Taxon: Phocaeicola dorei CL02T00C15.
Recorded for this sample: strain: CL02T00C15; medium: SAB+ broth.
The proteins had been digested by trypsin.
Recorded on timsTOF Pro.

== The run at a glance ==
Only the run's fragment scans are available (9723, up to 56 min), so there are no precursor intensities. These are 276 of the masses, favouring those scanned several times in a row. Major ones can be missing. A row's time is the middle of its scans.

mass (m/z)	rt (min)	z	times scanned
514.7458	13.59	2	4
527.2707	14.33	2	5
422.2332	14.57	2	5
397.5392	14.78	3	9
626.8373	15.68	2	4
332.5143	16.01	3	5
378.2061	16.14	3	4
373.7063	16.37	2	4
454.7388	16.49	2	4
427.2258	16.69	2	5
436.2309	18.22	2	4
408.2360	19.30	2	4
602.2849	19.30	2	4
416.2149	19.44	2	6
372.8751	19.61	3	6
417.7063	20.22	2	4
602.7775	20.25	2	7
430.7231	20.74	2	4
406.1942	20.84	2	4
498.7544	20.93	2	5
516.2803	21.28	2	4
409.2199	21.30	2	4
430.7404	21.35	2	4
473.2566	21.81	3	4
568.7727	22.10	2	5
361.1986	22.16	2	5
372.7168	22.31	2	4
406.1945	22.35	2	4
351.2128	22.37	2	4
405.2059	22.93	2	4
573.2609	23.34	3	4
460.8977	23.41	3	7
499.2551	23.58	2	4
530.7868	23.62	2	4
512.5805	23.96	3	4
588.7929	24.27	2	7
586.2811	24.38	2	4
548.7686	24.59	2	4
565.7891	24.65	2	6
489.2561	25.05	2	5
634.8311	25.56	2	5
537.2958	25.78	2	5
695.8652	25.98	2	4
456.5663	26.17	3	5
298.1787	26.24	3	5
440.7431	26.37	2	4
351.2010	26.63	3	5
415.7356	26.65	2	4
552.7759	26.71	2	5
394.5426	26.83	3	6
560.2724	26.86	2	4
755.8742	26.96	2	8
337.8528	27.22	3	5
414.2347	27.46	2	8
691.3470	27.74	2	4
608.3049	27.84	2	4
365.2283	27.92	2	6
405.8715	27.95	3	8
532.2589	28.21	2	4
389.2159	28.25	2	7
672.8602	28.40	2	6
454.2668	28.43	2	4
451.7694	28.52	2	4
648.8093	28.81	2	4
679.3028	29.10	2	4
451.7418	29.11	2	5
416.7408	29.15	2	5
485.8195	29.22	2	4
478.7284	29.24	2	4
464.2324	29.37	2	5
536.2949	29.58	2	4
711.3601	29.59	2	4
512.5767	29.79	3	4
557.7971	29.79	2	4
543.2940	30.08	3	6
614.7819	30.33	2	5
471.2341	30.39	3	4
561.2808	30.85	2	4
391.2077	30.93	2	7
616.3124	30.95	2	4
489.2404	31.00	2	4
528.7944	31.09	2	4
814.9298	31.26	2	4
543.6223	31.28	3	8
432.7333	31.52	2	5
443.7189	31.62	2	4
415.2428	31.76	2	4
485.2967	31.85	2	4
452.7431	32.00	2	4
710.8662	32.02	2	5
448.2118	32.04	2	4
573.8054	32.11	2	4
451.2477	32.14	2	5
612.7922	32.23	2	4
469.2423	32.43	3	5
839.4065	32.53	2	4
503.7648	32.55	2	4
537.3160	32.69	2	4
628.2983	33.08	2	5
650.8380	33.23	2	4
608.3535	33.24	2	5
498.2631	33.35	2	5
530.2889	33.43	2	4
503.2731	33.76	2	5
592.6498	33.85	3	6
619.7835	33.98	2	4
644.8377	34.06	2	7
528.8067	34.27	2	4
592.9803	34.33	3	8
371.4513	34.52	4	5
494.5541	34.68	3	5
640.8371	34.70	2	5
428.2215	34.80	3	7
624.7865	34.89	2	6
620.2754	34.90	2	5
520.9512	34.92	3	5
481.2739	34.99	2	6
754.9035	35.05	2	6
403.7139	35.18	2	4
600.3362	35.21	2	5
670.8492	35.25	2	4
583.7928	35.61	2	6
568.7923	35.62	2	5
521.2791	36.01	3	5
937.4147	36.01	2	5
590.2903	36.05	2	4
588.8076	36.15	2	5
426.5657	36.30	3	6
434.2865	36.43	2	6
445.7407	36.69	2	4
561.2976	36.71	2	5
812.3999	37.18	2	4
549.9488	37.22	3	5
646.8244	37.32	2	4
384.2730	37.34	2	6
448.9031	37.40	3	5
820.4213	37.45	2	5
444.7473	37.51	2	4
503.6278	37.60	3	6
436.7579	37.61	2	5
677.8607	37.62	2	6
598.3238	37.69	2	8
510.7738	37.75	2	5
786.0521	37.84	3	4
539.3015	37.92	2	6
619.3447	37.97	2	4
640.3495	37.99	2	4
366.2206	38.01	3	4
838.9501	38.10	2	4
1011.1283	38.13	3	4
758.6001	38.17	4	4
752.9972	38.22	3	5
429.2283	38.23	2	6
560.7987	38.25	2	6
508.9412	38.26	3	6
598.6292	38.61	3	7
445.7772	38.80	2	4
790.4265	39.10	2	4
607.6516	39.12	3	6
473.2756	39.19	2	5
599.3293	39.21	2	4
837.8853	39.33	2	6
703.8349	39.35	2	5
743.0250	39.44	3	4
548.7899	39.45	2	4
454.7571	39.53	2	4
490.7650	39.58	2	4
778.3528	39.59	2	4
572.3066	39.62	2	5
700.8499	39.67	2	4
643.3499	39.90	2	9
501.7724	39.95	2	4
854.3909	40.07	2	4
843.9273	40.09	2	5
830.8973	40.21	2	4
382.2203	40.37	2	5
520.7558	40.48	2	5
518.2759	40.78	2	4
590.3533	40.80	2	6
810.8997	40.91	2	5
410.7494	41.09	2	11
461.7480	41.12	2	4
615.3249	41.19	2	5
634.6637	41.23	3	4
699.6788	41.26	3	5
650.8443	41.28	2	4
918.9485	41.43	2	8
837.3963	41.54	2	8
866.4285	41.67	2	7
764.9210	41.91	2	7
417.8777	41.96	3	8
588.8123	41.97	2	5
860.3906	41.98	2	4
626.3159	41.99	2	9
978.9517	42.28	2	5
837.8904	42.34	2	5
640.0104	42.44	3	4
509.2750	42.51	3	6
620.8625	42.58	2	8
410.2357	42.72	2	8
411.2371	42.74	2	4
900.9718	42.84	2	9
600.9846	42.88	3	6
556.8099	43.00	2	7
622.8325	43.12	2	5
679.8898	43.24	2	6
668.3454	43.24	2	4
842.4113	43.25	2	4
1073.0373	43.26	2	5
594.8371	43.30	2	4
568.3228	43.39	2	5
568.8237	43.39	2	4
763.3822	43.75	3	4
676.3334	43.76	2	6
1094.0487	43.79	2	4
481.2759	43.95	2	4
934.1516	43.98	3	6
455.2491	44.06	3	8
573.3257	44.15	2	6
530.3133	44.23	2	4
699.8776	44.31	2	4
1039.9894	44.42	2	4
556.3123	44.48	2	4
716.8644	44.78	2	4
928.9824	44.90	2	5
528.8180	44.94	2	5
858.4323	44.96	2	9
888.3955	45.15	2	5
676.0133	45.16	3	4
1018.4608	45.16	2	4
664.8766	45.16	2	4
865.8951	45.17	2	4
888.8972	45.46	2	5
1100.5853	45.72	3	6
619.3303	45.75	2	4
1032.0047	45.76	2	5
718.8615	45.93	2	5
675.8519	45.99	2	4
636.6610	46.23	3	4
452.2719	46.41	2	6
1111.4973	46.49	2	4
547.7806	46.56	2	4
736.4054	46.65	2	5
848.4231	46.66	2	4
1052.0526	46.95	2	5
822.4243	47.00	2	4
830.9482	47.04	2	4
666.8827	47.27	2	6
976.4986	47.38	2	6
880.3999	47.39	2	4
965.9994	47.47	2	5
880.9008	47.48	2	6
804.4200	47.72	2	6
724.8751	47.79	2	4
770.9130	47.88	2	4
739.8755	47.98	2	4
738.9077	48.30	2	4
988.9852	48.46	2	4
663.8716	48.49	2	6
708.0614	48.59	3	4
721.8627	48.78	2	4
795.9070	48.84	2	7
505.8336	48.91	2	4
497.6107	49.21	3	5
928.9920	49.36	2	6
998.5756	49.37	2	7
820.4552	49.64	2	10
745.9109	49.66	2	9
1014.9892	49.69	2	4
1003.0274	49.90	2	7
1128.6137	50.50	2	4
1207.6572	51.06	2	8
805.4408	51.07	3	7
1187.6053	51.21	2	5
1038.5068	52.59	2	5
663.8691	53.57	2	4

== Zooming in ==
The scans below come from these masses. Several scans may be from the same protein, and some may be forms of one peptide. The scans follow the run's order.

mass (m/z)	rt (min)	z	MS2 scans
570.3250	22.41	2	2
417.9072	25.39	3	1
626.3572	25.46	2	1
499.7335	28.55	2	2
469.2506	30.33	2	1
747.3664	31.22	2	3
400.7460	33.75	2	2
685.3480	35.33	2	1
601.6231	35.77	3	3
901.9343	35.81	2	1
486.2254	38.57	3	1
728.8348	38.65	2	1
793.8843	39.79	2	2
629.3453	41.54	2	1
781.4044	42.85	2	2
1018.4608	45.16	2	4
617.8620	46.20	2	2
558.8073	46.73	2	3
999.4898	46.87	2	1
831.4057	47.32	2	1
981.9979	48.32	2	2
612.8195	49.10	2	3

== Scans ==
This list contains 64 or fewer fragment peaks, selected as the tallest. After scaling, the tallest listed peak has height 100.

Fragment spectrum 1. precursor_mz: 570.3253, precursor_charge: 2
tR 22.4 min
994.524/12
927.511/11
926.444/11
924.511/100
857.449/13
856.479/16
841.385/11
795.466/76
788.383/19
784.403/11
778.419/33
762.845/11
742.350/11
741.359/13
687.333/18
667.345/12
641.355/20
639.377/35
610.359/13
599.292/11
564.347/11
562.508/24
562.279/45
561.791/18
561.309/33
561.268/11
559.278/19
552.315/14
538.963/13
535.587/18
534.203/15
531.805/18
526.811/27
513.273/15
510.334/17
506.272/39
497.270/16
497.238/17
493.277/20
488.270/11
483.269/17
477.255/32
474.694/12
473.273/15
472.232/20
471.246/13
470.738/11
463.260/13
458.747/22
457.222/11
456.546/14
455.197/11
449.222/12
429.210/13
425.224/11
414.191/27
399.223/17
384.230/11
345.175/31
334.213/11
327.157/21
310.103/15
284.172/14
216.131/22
Matched peaks: no ion series assigned
Assignment: unknown

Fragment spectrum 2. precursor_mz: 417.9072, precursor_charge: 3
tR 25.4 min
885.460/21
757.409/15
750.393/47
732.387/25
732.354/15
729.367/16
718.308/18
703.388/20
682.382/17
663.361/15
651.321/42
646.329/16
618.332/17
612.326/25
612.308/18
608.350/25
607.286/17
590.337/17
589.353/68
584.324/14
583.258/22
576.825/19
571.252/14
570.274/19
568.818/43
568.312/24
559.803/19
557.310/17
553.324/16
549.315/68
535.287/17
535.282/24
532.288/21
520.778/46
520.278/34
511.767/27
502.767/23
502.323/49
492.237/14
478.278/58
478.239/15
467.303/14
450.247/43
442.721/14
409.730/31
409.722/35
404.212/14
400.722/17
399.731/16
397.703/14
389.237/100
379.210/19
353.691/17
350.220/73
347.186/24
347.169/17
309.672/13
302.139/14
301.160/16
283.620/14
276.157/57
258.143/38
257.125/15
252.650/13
Matched peaks: {"389.237": "y3", "350.220": "b3", "589.353": "y5", "549.315": "b5", "478.278": "b4", "276.157": "y2", "502.323": "y4", "750.393": "b7", "450.247": "int IHQA", "258.143": "y2-H2O", "520.278": "y9(2+)", "511.767": "y9-NH3(2+)", "732.387": "b7-H2O", "568.312": "y10-NH3(2+)", "532.288": "b5-NH3", "885.460": "y8-NH3", "703.388": "y6", "379.210": "y7-NH3(2+)", "576.825": "y10(2+)", "646.329": "b6-NH3", "663.361": "b6", "757.409": "y7-NH3"}
Assignment: VIHQANSLIEK
Confidence: 99%
From: Membrane protein (CE91St7_30020, A0A076IKJ9)

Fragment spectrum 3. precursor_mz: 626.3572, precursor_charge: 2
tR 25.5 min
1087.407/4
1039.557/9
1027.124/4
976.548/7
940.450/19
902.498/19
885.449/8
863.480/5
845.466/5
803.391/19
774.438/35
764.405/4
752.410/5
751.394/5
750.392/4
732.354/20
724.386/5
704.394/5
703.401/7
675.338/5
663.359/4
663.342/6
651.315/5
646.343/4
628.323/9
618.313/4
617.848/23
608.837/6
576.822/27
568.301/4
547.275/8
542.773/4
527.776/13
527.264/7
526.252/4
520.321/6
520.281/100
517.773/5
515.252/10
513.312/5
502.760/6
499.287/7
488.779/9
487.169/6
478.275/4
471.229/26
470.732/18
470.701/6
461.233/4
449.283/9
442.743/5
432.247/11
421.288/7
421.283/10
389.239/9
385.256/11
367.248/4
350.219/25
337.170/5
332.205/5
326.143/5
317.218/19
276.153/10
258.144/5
The same neutral mass as scan 2, at another charge and at about the same time. Shared peaks include scan 2's b4, b6, b7, y2, y3, y6, y9(2+) and y10(2+).
Matched peaks: {"520.281": "y9(2+)", "774.438": "y7", "576.822": "y10(2+)", "350.219": "b3", "617.848": "precursor-NH3(2+)", "902.498": "y8", "432.247": "b8(2+)", "276.153": "y2", "488.779": "b9(2+)", "389.239": "y3", "1039.557": "y9", "976.548": "b9", "703.401": "y6", "442.743": "y8-H2O(2+)", "332.205": "b3-H2O", "863.480": "b8", "845.466": "b8-H2O", "258.144": "y2-H2O", "663.359": "b6", "750.392": "b7", "478.275": "b4"}
Assignment: VIHQANSLIEK
Confidence: 99%
From: Membrane protein (CE91St7_30020, A0A076IKJ9)

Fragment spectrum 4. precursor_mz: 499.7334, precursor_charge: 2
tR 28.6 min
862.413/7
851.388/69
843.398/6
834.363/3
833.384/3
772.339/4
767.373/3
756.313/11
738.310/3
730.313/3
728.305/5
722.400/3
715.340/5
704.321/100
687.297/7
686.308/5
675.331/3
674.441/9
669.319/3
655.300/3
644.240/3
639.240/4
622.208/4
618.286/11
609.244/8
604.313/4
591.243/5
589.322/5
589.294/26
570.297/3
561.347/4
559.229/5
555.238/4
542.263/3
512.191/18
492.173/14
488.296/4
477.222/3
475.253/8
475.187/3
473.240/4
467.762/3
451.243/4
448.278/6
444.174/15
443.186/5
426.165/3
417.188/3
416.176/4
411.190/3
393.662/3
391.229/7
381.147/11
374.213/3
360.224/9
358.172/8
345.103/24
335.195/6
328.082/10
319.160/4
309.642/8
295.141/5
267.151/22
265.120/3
Matched peaks: {"704.321": "y6", "851.388": "y7", "589.294": "y5", "345.103": "int DND", "267.151": "a2", "444.174": "int DNDV", "492.173": "int FDND", "360.224": "y3", "475.253": "y4", "687.297": "y6-NH3", "686.308": "y6-H2O", "295.141": "b2", "443.186": "int NDVN", "622.208": "b5-NH3", "639.240": "b5", "833.384": "y7-H2O", "738.310": "b6", "834.363": "y7-NH3"}
Assignment: FFDNDVNK
Confidence: 99%
From: Glucosamine-6-phosphate deaminase (nagB, A0A5C6KSB9)

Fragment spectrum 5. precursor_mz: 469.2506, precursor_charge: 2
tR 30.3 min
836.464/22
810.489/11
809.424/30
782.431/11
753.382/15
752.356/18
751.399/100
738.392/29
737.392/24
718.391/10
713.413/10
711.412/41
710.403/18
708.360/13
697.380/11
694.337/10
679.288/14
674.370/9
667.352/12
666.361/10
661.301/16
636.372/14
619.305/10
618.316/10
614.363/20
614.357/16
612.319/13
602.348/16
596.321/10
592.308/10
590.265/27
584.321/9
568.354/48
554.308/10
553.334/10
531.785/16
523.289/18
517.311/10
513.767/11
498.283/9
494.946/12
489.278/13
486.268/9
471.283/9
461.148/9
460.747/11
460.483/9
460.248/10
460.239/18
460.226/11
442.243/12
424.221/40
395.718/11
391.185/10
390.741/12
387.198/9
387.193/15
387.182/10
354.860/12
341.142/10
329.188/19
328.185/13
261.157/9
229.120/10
Matched peaks: {"751.399": "y6", "424.221": "y3", "523.289": "y4", "636.372": "y5", "460.747": "precursor-NH3(2+)", "460.248": "precursor-H2O(2+)", "261.157": "y2"}
Assignment: SVDLVYNK
Confidence: 90%
From: DUF3332 domain-containing protein (E1J06_02075, A0AAX2R0T3)

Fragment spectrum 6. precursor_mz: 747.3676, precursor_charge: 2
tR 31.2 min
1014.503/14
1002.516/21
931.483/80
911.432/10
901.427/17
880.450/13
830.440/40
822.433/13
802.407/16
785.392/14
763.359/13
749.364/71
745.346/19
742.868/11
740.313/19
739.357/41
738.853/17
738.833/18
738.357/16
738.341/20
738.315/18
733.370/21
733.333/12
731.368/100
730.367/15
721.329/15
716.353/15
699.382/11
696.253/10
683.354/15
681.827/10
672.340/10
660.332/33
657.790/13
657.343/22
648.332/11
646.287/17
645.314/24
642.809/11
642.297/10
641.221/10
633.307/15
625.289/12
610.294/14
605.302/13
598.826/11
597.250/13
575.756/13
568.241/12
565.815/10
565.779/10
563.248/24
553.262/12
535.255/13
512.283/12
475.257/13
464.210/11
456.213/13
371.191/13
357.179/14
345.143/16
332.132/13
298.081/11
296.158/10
Matched peaks: {"731.368": "y7", "931.483": "y9", "830.440": "y8", "660.332": "y6", "563.248": "b5", "1002.516": "y10", "745.346": "b7-H2O", "738.853": "precursor-NH3(2+)", "646.287": "b6-H2O", "345.143": "b3", "738.357": "precursor-H2O(2+)", "357.179": "y7-H2O(2+)", "475.257": "y4", "763.359": "b7", "535.255": "a5"}
Assignment: TENFATVAGQEAQK
Confidence: 99%
From: Orotidine 5'-phosphate decarboxylase (pyrF, A0AA95HK84)

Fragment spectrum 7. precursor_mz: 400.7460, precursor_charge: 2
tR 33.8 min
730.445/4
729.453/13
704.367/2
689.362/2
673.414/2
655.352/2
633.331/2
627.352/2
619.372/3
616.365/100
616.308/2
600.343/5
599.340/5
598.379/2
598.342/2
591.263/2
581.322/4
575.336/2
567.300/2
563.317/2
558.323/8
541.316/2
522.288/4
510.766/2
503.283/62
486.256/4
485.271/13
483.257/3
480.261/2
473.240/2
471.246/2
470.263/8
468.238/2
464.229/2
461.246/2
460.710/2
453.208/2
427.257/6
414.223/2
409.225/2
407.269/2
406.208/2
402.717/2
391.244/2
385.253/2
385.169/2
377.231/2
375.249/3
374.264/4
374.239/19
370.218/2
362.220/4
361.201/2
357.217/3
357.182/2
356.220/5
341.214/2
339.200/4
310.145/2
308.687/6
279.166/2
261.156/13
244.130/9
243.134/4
Matched peaks: {"616.365": "y5", "503.283": "y4", "374.239": "y3", "261.156": "y2", "485.271": "y4-H2O", "729.453": "y6", "244.130": "y2-NH3", "470.263": "int IELN", "308.687": "y5(2+)", "427.257": "b4", "356.220": "y6-H2O(2+)", "599.340": "y5-NH3", "243.134": "int IE", "486.256": "y4-NH3", "357.217": "y3-NH3"}
Assignment: ALIELNK
Confidence: 90%
From: Glucosamine-6-phosphate deaminase (nagB, A0A5C6KSB9)

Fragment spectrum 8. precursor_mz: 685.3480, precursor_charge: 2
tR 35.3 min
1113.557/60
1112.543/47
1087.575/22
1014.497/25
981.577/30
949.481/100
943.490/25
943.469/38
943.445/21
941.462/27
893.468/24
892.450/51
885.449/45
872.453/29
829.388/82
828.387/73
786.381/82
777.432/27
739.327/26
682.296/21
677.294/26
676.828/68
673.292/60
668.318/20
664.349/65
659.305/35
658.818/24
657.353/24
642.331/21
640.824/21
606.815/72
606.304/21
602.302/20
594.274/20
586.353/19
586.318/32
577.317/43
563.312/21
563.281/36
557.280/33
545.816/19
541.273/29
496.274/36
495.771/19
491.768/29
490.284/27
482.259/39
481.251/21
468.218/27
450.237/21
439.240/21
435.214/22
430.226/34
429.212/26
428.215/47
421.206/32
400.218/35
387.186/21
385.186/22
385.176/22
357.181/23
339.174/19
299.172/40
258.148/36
Matched peaks: {"949.481": "y9", "676.828": "precursor-NH3(2+)", "664.349": "y6", "892.450": "y8", "1112.543": "y10", "577.317": "y5", "421.206": "b4", "490.284": "y4", "777.432": "y7", "606.304": "y11(2+)"}
Assignment: SAVYGDISSTELK
Confidence: 50%
Could also be: SAVYGDLSSTELK - 50%
These differ only by I and L, which have the same mass.
From: Redoxin domain-containing protein (CE91St7_05260, A0A076IY34)

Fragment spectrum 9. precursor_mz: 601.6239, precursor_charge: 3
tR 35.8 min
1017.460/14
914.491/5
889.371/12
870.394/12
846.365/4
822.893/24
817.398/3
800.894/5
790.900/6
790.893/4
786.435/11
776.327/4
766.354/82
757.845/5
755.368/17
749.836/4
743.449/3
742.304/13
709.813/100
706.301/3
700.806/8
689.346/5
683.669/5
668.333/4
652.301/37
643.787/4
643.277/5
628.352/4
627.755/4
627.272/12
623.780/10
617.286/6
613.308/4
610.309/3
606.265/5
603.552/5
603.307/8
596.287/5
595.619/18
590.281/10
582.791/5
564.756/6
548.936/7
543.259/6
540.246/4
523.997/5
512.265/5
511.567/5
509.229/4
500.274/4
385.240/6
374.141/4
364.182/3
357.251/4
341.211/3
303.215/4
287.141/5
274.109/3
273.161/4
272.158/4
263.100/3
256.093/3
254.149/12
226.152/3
Matched peaks: {"709.813": "y12(2+)", "766.354": "y13(2+)", "652.301": "y11(2+)", "822.893": "y14(2+)", "595.619": "precursor-H2O(3+)", "755.368": "y6", "1017.460": "y8", "870.394": "y7", "254.149": "b3-H2O", "623.780": "y10(2+)", "700.806": "y12-H2O(2+)", "548.936": "y14(3+)", "564.756": "y9-NH3(2+)", "385.240": "b4", "757.845": "y13-NH3(2+)", "509.229": "y8(2+)", "272.158": "b3", "668.333": "y5", "500.274": "b5", "643.787": "y11-NH3(2+)", "357.251": "a4", "303.215": "y2", "263.100": "int FD"}
Assignment: GTLIDGTQFDSSYDRK
Confidence: 99%
From: Peptidyl-prolyl cis-trans isomerase (FSA04_17725, A0A5C6KBL2)

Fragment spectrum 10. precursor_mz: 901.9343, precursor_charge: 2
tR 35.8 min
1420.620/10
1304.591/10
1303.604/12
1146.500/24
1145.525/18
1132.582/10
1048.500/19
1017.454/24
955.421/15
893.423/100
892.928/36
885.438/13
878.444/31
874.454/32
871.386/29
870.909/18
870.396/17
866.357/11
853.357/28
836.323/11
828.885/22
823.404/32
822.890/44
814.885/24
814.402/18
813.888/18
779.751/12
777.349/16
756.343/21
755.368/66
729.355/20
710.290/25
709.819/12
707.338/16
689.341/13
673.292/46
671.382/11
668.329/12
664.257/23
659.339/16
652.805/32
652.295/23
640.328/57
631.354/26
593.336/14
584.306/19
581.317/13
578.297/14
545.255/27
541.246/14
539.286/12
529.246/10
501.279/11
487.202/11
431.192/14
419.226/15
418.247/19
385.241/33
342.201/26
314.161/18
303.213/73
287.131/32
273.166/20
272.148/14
Same neutral mass as scan 9, at another charge and at about the same time. The peaks in common include that scan's y2, y5, y6, y7, y8, y11(2+), y12(2+) and y14(2+).
Matched peaks: {"893.423": "precursor-NH3(2+)", "303.213": "y2", "755.368": "y6", "640.328": "b7-H2O", "822.890": "y14(2+)", "892.928": "precursor-H2O(2+)", "385.241": "b4", "853.357": "y7-NH3", "342.201": "int LID", "1017.454": "y8", "652.295": "y11(2+)", "828.885": "b15(2+)", "418.247": "y3", "1048.500": "b10", "1145.525": "y9", "813.888": "y14-H2O(2+)", "870.396": "y7", "709.819": "y12(2+)", "1303.604": "y11", "539.286": "b6-H2O", "668.329": "y5"}
Assignment: GTLIDGTQFDSSYDRK
Confidence: 99%
From: Peptidyl-prolyl cis-trans isomerase (FSA04_17725, A0A5C6KBL2)

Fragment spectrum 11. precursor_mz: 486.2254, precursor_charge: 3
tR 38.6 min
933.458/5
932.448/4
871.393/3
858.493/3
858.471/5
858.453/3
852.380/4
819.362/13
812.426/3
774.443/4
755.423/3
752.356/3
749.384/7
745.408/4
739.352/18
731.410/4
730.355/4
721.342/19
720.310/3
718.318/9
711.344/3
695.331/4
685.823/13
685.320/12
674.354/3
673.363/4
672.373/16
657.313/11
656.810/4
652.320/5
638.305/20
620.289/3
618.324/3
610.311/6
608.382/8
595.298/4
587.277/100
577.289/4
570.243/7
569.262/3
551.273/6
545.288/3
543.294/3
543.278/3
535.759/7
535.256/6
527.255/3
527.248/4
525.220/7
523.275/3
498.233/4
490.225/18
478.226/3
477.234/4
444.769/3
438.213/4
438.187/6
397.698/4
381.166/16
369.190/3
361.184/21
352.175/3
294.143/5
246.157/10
Matched peaks: {"587.277": "y5", "361.184": "y3", "638.305": "b6", "721.342": "b7-H2O", "739.352": "b7", "490.225": "y4", "381.166": "int GWH", "819.362": "y7", "685.823": "y12(2+) M+1", "685.320": "y12(2+)", "246.157": "y2", "718.318": "y6", "525.220": "b5", "535.759": "y9(2+) M+1", "438.187": "int GGWH", "535.256": "y9(2+)", "610.311": "a6", "294.143": "y5(2+)", "852.380": "b8-H2O", "932.448": "y8", "656.810": "y11(2+)", "620.289": "b6-H2O", "569.262": "y5-H2O"}
Assignment: SGGWHLTMPEDAR
Confidence: 99%
From: Membrane protein (CE91St7_30020, A0A076IKJ9)

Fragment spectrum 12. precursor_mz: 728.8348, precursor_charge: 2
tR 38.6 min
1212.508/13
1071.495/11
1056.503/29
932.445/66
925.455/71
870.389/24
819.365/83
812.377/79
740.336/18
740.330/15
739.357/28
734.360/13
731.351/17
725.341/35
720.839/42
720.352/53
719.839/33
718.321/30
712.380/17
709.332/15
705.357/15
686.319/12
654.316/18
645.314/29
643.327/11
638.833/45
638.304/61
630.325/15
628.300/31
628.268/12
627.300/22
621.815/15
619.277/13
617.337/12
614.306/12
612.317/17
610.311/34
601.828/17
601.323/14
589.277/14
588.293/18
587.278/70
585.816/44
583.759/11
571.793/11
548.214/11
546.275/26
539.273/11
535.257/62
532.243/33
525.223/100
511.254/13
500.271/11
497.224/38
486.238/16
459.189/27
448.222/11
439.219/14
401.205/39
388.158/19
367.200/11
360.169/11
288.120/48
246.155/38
Same neutral mass as scan 11, in a different charge state and at about the same time. The peaks in common include scan 11's b6, b7, y2, y5, y6, y7, y8 and y9(2+).
Matched peaks: {"525.223": "b5", "819.365": "y7", "587.278": "y5", "932.445": "y8", "535.257": "y9(2+)", "638.304": "b6", "497.224": "a5", "246.155": "y2", "610.311": "a6", "719.839": "precursor-H2O(2+)", "628.300": "y10(2+)", "718.321": "y6", "739.357": "b7", "459.189": "int TMPE", "870.389": "b8", "388.158": "b4", "360.169": "a4"}
Assignment: SGGWHLTMPEDAR
Confidence: 99%
From: Membrane protein (CE91St7_30020, A0A076IKJ9)
Probably co-isolated: TDALMLSGETAYGK, charge 2, m/z 728.85; its peaks: b3 288.120, y3 367.200, b4 401.205, b5 532.243, y7 725.341, y8 812.377, y9 925.455, y10 1056.503

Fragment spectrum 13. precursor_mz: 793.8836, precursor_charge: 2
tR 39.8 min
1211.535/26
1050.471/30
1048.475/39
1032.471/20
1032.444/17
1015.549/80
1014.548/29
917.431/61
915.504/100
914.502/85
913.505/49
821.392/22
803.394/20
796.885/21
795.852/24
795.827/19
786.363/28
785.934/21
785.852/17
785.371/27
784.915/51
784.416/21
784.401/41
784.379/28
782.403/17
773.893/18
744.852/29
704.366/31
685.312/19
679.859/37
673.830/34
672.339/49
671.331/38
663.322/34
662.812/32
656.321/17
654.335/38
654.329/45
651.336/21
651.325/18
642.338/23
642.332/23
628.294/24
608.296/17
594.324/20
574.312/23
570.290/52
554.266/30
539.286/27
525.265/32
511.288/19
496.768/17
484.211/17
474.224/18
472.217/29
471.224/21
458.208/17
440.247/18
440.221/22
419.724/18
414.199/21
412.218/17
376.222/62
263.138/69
Matched peaks: {"263.138": "b2", "376.222": "b3", "917.431": "y8", "1048.475": "y9", "671.331": "y6-NH3", "662.812": "y11(2+)", "786.363": "y7-NH3", "784.379": "b6", "539.286": "b4", "785.371": "precursor-NH3(2+)", "1211.535": "y10", "574.312": "y5", "440.221": "int YLY", "803.394": "y7", "511.288": "a4"}
Assignment: VYLYMNDNENALK
Confidence: 99%
From: Membrane protein (CE91St7_30020, A0A076IKJ9)

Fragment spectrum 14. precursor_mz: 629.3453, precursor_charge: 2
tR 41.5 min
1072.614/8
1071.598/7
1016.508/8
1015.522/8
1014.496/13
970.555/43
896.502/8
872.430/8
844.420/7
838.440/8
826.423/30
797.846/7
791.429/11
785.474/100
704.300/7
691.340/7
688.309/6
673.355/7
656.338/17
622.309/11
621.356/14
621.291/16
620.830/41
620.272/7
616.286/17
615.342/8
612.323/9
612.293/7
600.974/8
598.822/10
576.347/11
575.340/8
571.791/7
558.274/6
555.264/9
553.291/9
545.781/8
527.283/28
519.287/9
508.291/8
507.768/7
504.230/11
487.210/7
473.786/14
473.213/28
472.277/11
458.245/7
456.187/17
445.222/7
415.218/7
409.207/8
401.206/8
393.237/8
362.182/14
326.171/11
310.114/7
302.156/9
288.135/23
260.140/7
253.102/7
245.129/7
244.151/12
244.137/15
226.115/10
Matched peaks: {"785.474": "y7", "970.555": "y9", "620.830": "precursor-NH3(2+)", "473.213": "b4", "288.135": "b2", "456.187": "b4-NH3", "326.171": "int PID", "393.237": "y7(2+)", "575.340": "y5", "896.502": "y8-NH3", "445.222": "a4", "260.140": "a2", "1071.598": "y10"}
Assignment: WTGQPIDVTLK
Confidence: 90%
From: SusC/RagA family TonB-linked outer membrane protein (FSA04_13465, A0A5C6L3M5)

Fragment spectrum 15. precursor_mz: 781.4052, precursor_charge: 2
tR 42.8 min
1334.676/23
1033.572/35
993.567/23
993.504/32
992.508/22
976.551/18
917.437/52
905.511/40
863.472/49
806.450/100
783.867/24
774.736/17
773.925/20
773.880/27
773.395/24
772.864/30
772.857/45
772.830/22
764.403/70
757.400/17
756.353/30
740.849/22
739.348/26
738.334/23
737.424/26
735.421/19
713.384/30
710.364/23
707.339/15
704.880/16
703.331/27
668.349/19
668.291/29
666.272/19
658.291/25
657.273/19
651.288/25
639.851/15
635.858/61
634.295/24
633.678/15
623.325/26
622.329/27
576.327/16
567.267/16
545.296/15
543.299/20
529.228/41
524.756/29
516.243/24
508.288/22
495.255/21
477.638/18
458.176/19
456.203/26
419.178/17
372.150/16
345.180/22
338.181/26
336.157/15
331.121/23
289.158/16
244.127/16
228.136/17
Matched peaks: {"806.450": "y7", "529.228": "b5", "905.511": "y8", "1033.572": "y9", "756.353": "b7", "622.329": "y5", "338.181": "y2", "738.334": "b7-H2O", "1334.676": "y12", "508.288": "y4", "657.273": "b6", "735.421": "y6", "228.136": "b2"}
Assignment: NIDDAQVALNGIYR
Confidence: 99%
From: Membrane protein (CE91St7_30020, A0A076IKJ9)

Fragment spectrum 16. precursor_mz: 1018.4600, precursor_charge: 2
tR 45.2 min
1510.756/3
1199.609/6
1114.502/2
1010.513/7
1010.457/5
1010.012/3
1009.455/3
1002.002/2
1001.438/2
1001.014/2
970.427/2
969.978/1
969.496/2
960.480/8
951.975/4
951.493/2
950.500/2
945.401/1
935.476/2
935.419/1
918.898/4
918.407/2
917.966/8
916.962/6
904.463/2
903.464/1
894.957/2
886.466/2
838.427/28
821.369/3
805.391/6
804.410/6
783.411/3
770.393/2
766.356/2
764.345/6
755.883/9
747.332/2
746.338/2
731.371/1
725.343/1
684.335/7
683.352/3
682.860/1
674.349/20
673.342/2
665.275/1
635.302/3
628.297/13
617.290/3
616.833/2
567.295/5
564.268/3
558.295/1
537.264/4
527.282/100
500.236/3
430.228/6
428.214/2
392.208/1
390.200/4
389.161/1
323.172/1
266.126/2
Matched peaks: {"684.335": "y5", "764.345": "b7", "537.264": "y4", "390.200": "y3", "635.302": "b6", "821.369": "b8", "783.411": "y6", "564.268": "b5", "617.290": "b6-H2O", "1009.455": "precursor-H2O(2+)", "746.338": "b7-H2O", "918.407": "y16(2+)", "1114.502": "y9"}
Assignment: VTFTDAEGTDSEVFFNEK
Confidence: 90%
From: Beta-lactamase-inhibitor-like PepSY-like domain-containing protein (CE91St7_46580, A0AA37NJR6)

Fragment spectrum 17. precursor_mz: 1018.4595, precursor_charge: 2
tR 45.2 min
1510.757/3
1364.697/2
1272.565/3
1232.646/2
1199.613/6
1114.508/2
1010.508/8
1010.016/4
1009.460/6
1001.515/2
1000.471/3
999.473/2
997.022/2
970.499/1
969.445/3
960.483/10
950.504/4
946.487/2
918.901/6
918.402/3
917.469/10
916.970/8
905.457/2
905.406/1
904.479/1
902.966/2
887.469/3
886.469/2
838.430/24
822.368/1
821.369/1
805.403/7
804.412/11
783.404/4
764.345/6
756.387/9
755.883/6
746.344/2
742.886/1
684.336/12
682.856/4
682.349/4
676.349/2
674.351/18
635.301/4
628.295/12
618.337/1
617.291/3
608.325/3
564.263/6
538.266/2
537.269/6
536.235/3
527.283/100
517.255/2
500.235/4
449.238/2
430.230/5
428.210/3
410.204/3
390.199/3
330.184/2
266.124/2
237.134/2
Same precursor as scan 16 and at about the same time. Shared peaks include that scan's b7, b8, y3, y4, y5, y6, y9 and y16(2+).
Matched peaks: {"684.336": "y5", "764.345": "b7", "1009.460": "precursor-H2O(2+)", "537.269": "y4", "564.263": "b5", "635.301": "b6", "783.404": "y6", "390.199": "y3", "617.291": "b6-H2O", "918.402": "y16(2+)", "1000.471": "y8 M+1", "1272.565": "y11", "330.184": "b3-H2O", "1114.508": "y9", "999.473": "y8", "449.238": "b4", "746.344": "b7-H2O", "822.368": "b8 M+1", "821.369": "b8"}
Assignment: VTFTDAEGTDSEVFFNEK
Confidence: 99%
From: Beta-lactamase-inhibitor-like PepSY-like domain-containing protein (CE91St7_46580, A0AA37NJR6)

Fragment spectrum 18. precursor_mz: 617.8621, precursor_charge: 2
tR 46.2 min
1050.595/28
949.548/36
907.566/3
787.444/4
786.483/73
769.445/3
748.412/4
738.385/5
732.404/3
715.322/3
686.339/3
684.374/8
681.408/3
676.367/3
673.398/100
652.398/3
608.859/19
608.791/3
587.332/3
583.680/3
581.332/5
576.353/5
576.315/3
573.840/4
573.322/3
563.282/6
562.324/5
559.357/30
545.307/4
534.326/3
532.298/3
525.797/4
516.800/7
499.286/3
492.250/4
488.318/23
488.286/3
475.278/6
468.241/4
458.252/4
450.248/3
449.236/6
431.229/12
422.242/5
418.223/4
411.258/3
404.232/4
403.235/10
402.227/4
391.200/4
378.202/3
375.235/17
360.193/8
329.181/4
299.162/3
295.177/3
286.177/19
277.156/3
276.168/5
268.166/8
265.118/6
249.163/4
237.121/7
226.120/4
Matched peaks: {"673.398": "y6", "786.483": "y7", "949.548": "y8", "559.357": "y5", "1050.595": "y9", "488.318": "y4", "286.177": "b3", "608.859": "precursor-H2O(2+)", "375.235": "y3", "431.229": "b4-H2O", "360.193": "int LTY-H2O", "268.166": "b3-H2O", "516.800": "y9-H2O(2+)", "237.121": "int TY-CO", "449.236": "b4", "265.118": "int TY", "475.278": "y8(2+)", "276.168": "y2", "562.324": "b5", "391.200": "int YLN", "525.797": "y9(2+)", "277.156": "int YL", "378.202": "int LTY", "534.326": "a5", "676.367": "b6"}
Assignment: ALTYLNAIVTR
Confidence: 99%
From: Membrane protein (CE91St7_30020, A0A076IKJ9)

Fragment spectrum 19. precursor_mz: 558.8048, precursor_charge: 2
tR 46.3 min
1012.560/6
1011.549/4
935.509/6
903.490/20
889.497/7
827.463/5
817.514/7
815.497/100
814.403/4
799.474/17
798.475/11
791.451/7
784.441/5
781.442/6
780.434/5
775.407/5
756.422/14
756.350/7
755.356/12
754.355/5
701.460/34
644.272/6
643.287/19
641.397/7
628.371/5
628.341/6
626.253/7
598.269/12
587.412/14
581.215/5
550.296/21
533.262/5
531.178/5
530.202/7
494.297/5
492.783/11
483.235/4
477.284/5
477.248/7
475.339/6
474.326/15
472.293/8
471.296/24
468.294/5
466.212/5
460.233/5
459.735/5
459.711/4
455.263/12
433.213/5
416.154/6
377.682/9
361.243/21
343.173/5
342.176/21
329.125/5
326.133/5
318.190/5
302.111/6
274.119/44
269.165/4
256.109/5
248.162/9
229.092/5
Matched peaks: {"815.497": "y7", "274.119": "a2", "701.460": "y6", "361.243": "y3", "342.176": "int NNL", "550.296": "precursor-NH3(2+)", "643.287": "b5", "474.326": "y4", "587.412": "y5", "455.263": "int NNLI", "798.475": "y7-NH3", "492.783": "y8-NH3(2+)", "248.162": "y2", "626.253": "b5-NH3", "530.202": "b4", "416.154": "b3", "302.111": "b2", "229.092": "int NN"}
Assignment: DWNNLILTK
Confidence: 99%
From: Membrane protein (CE91St7_30020, A0A076IKJ9)

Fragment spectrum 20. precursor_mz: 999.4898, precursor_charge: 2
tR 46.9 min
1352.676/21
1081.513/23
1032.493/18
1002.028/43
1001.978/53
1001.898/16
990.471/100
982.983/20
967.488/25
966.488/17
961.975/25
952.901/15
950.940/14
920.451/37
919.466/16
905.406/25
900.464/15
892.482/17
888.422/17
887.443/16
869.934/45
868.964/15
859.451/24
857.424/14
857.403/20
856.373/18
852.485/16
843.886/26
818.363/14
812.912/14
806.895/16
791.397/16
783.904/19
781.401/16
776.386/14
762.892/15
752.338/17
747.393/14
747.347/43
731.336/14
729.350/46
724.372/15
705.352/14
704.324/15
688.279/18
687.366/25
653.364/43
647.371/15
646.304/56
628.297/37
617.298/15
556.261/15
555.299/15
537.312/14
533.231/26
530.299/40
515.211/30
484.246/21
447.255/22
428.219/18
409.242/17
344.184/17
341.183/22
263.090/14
Matched peaks: {"990.471": "precursor-H2O(2+)", "646.304": "b7", "869.934": "y17(2+)", "747.347": "b8", "628.297": "b7-H2O", "920.451": "y18(2+)", "515.211": "b6-H2O", "961.975": "y19-H2O(2+)", "1081.513": "y10", "447.255": "y4", "1352.676": "y13", "783.904": "y15(2+)", "1032.493": "b11", "966.488": "y9", "647.371": "y6", "724.372": "y14-H2O(2+)"}
Assignment: GTTN(deam)GTITGLDGDFSLSNVK
Confidence: 35%
Could also be: GTTN(deam)GTITGIDGDFSLSNVK - 35%
These differ only by I and L, which have the same mass.
From: SusC/RagA family TonB-linked outer membrane protein (FSA04_13465, A0A5C6L3M5), if the peptide is right

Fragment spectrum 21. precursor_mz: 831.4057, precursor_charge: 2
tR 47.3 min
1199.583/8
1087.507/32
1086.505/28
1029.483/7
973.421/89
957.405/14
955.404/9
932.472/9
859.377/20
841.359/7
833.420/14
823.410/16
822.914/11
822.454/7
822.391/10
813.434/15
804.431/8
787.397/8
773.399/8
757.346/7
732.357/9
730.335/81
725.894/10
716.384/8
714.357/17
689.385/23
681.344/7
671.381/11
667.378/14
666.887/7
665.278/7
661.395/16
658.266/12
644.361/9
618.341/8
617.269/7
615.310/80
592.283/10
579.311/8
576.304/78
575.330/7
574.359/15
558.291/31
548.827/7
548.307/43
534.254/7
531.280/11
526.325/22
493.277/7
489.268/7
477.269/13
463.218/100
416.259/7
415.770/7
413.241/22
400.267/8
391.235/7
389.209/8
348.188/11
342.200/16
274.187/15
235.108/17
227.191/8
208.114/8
Matched peaks: {"463.218": "b4", "973.421": "y8", "730.335": "y6", "615.310": "y5", "576.304": "b5", "548.307": "a5", "1087.507": "y9 M+1", "558.291": "b5-H2O", "1086.505": "y9", "689.385": "b6", "859.377": "y7", "235.108": "b2", "714.357": "y12(2+)", "661.395": "a6", "342.200": "int LDL", "274.187": "y2", "348.188": "b3", "671.381": "b6-H2O", "822.391": "precursor-H2O(2+)", "932.472": "b8", "955.404": "y8-H2O", "1199.583": "y10", "389.209": "y3", "1029.483": "b9-H2O"}
Assignment: AYLDLLNEDPEDVR
Confidence: 99%
From: Membrane protein (CE91St7_30020, A0A076IKJ9)

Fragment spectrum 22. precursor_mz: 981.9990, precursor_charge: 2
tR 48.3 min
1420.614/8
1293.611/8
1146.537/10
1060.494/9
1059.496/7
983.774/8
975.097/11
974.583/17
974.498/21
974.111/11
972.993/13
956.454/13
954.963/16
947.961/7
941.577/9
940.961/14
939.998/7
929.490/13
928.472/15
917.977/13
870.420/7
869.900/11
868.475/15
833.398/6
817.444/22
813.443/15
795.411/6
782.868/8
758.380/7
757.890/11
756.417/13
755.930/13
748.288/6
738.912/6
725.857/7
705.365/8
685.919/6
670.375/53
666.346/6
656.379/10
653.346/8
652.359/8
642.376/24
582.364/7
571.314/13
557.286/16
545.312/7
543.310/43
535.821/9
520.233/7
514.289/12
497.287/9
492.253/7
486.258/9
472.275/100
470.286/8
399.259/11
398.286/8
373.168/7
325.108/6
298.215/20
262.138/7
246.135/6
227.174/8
Matched peaks: {"472.275": "y4", "670.375": "b7", "543.310": "y5", "642.376": "y6", "817.444": "b8", "298.215": "b3", "928.472": "y9", "813.443": "y8", "571.314": "b6", "756.417": "y7", "972.993": "precursor-H2O(2+)", "514.289": "b5", "399.259": "b4", "1146.537": "y11", "227.174": "b2", "1293.611": "y12", "782.868": "y15(2+)", "652.359": "b7-H2O", "262.138": "y2", "373.168": "int TDGV", "1059.496": "y10", "833.398": "y16(2+)"}
Assignment: IIATDGVFSMDGNVAPLDK
Confidence: 99%
From: 2-amino-3-ketobutyrate coenzyme A ligase (kbl, A0A4R4GBE8)

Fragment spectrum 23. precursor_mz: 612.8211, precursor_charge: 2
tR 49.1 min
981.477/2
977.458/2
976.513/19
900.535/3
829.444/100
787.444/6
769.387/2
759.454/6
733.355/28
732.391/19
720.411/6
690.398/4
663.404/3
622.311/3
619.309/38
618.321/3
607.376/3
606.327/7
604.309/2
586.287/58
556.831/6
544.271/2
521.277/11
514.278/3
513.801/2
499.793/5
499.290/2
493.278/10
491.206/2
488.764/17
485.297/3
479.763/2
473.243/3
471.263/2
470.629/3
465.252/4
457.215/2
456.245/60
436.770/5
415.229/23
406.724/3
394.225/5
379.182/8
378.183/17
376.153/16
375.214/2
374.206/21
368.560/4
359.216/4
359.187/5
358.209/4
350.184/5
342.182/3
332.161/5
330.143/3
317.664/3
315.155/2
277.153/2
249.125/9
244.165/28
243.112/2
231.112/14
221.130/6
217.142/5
Matched peaks: {"829.444": "y7", "456.245": "y4", "586.287": "int PLYPD", "619.309": "y5", "244.165": "y2", "415.229": "y7(2+)", "374.206": "int PLY", "732.391": "y6", "976.513": "y8", "488.764": "y8(2+)", "378.183": "b3-H2O", "376.153": "int YPD", "231.112": "b2-H2O", "521.277": "int FPLY", "249.125": "b2", "606.327": "b5", "221.130": "a2", "359.187": "y3", "769.387": "b6", "471.263": "int PLYP", "604.309": "precursor-NH3(2+)", "277.153": "int LY", "981.477": "b8", "479.763": "y8-H2O(2+)"}
Assignment: FTFPLYPDPK
Confidence: 99%
From: Redoxin domain-containing protein (CE91St7_05260, A0A076IY34)

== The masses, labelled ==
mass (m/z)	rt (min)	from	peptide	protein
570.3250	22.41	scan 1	unknown	-
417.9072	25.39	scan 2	VIHQANSLIEK	Membrane protein (A0A076IKJ9)
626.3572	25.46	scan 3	VIHQANSLIEK	Membrane protein (A0A076IKJ9)
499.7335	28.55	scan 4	FFDNDVNK	nagB
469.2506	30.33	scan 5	SVDLVYNK	DUF3332 domain-containing protein (A0AAX2R0T3)
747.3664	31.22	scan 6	TENFATVAGQEAQK	pyrF
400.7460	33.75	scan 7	ALIELNK	nagB
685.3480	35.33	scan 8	SAVYGDISSTELK (I or L uncertain)	Redoxin domain-containing protein (A0A076IY34)
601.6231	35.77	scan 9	GTLIDGTQFDSSYDRK	Peptidyl-prolyl cis-trans isomerase (A0A5C6KBL2)
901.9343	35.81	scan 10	GTLIDGTQFDSSYDRK	Peptidyl-prolyl cis-trans isomerase (A0A5C6KBL2)
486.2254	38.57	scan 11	SGGWHLTMPEDAR	Membrane protein (A0A076IKJ9)
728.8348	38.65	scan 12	SGGWHLTMPEDAR	Membrane protein (A0A076IKJ9)
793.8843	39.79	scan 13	VYLYMNDNENALK	Membrane protein (A0A076IKJ9)
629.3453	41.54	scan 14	WTGQPIDVTLK	SusC/RagA family TonB-linked outer membrane protein (A0A5C6L3M5)
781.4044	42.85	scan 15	NIDDAQVALNGIYR	Membrane protein (A0A076IKJ9)
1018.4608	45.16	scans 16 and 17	VTFTDAEGTDSEVFFNEK	Beta-lactamase-inhibitor-like PepSY-like domain-containing protein (A0AA37NJR6)
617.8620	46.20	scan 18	ALTYLNAIVTR	Membrane protein (A0A076IKJ9)
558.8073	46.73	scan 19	DWNNLILTK	Membrane protein (A0A076IKJ9)
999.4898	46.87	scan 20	GTTN(deam)GTITGLDGDFSLSNVK (only a guess)	SusC/RagA family TonB-linked outer membrane protein (A0A5C6L3M5), if the peptide is right
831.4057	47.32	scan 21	AYLDLLNEDPEDVR	Membrane protein (A0A076IKJ9)
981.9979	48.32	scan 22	IIATDGVFSMDGNVAPLDK	kbl
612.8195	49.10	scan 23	FTFPLYPDPK	Redoxin domain-containing protein (A0A076IY34)

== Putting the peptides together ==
- Scans 2, 3, 11, 12, 13, 15, 18, 19 and 21: 7 peptides of Membrane protein (CE91St7_30020, A0A076IKJ9). These scans cover residues 40-53, 114-124, 231-243, 306-328, 403-413 and 458-470 of its 499 residues.
- Scans 4 and 7: 2 peptides of Glucosamine-6-phosphate deaminase (nagB, A0A5C6KSB9). These scans cover residues 51-57 and 173-180 of its 263 residues.
- Scans 8 and 23: 2 peptides of Redoxin domain-containing protein (CE91St7_05260, A0A076IY34). These scans cover residues 37-49 and 109-118 of its 166 residues.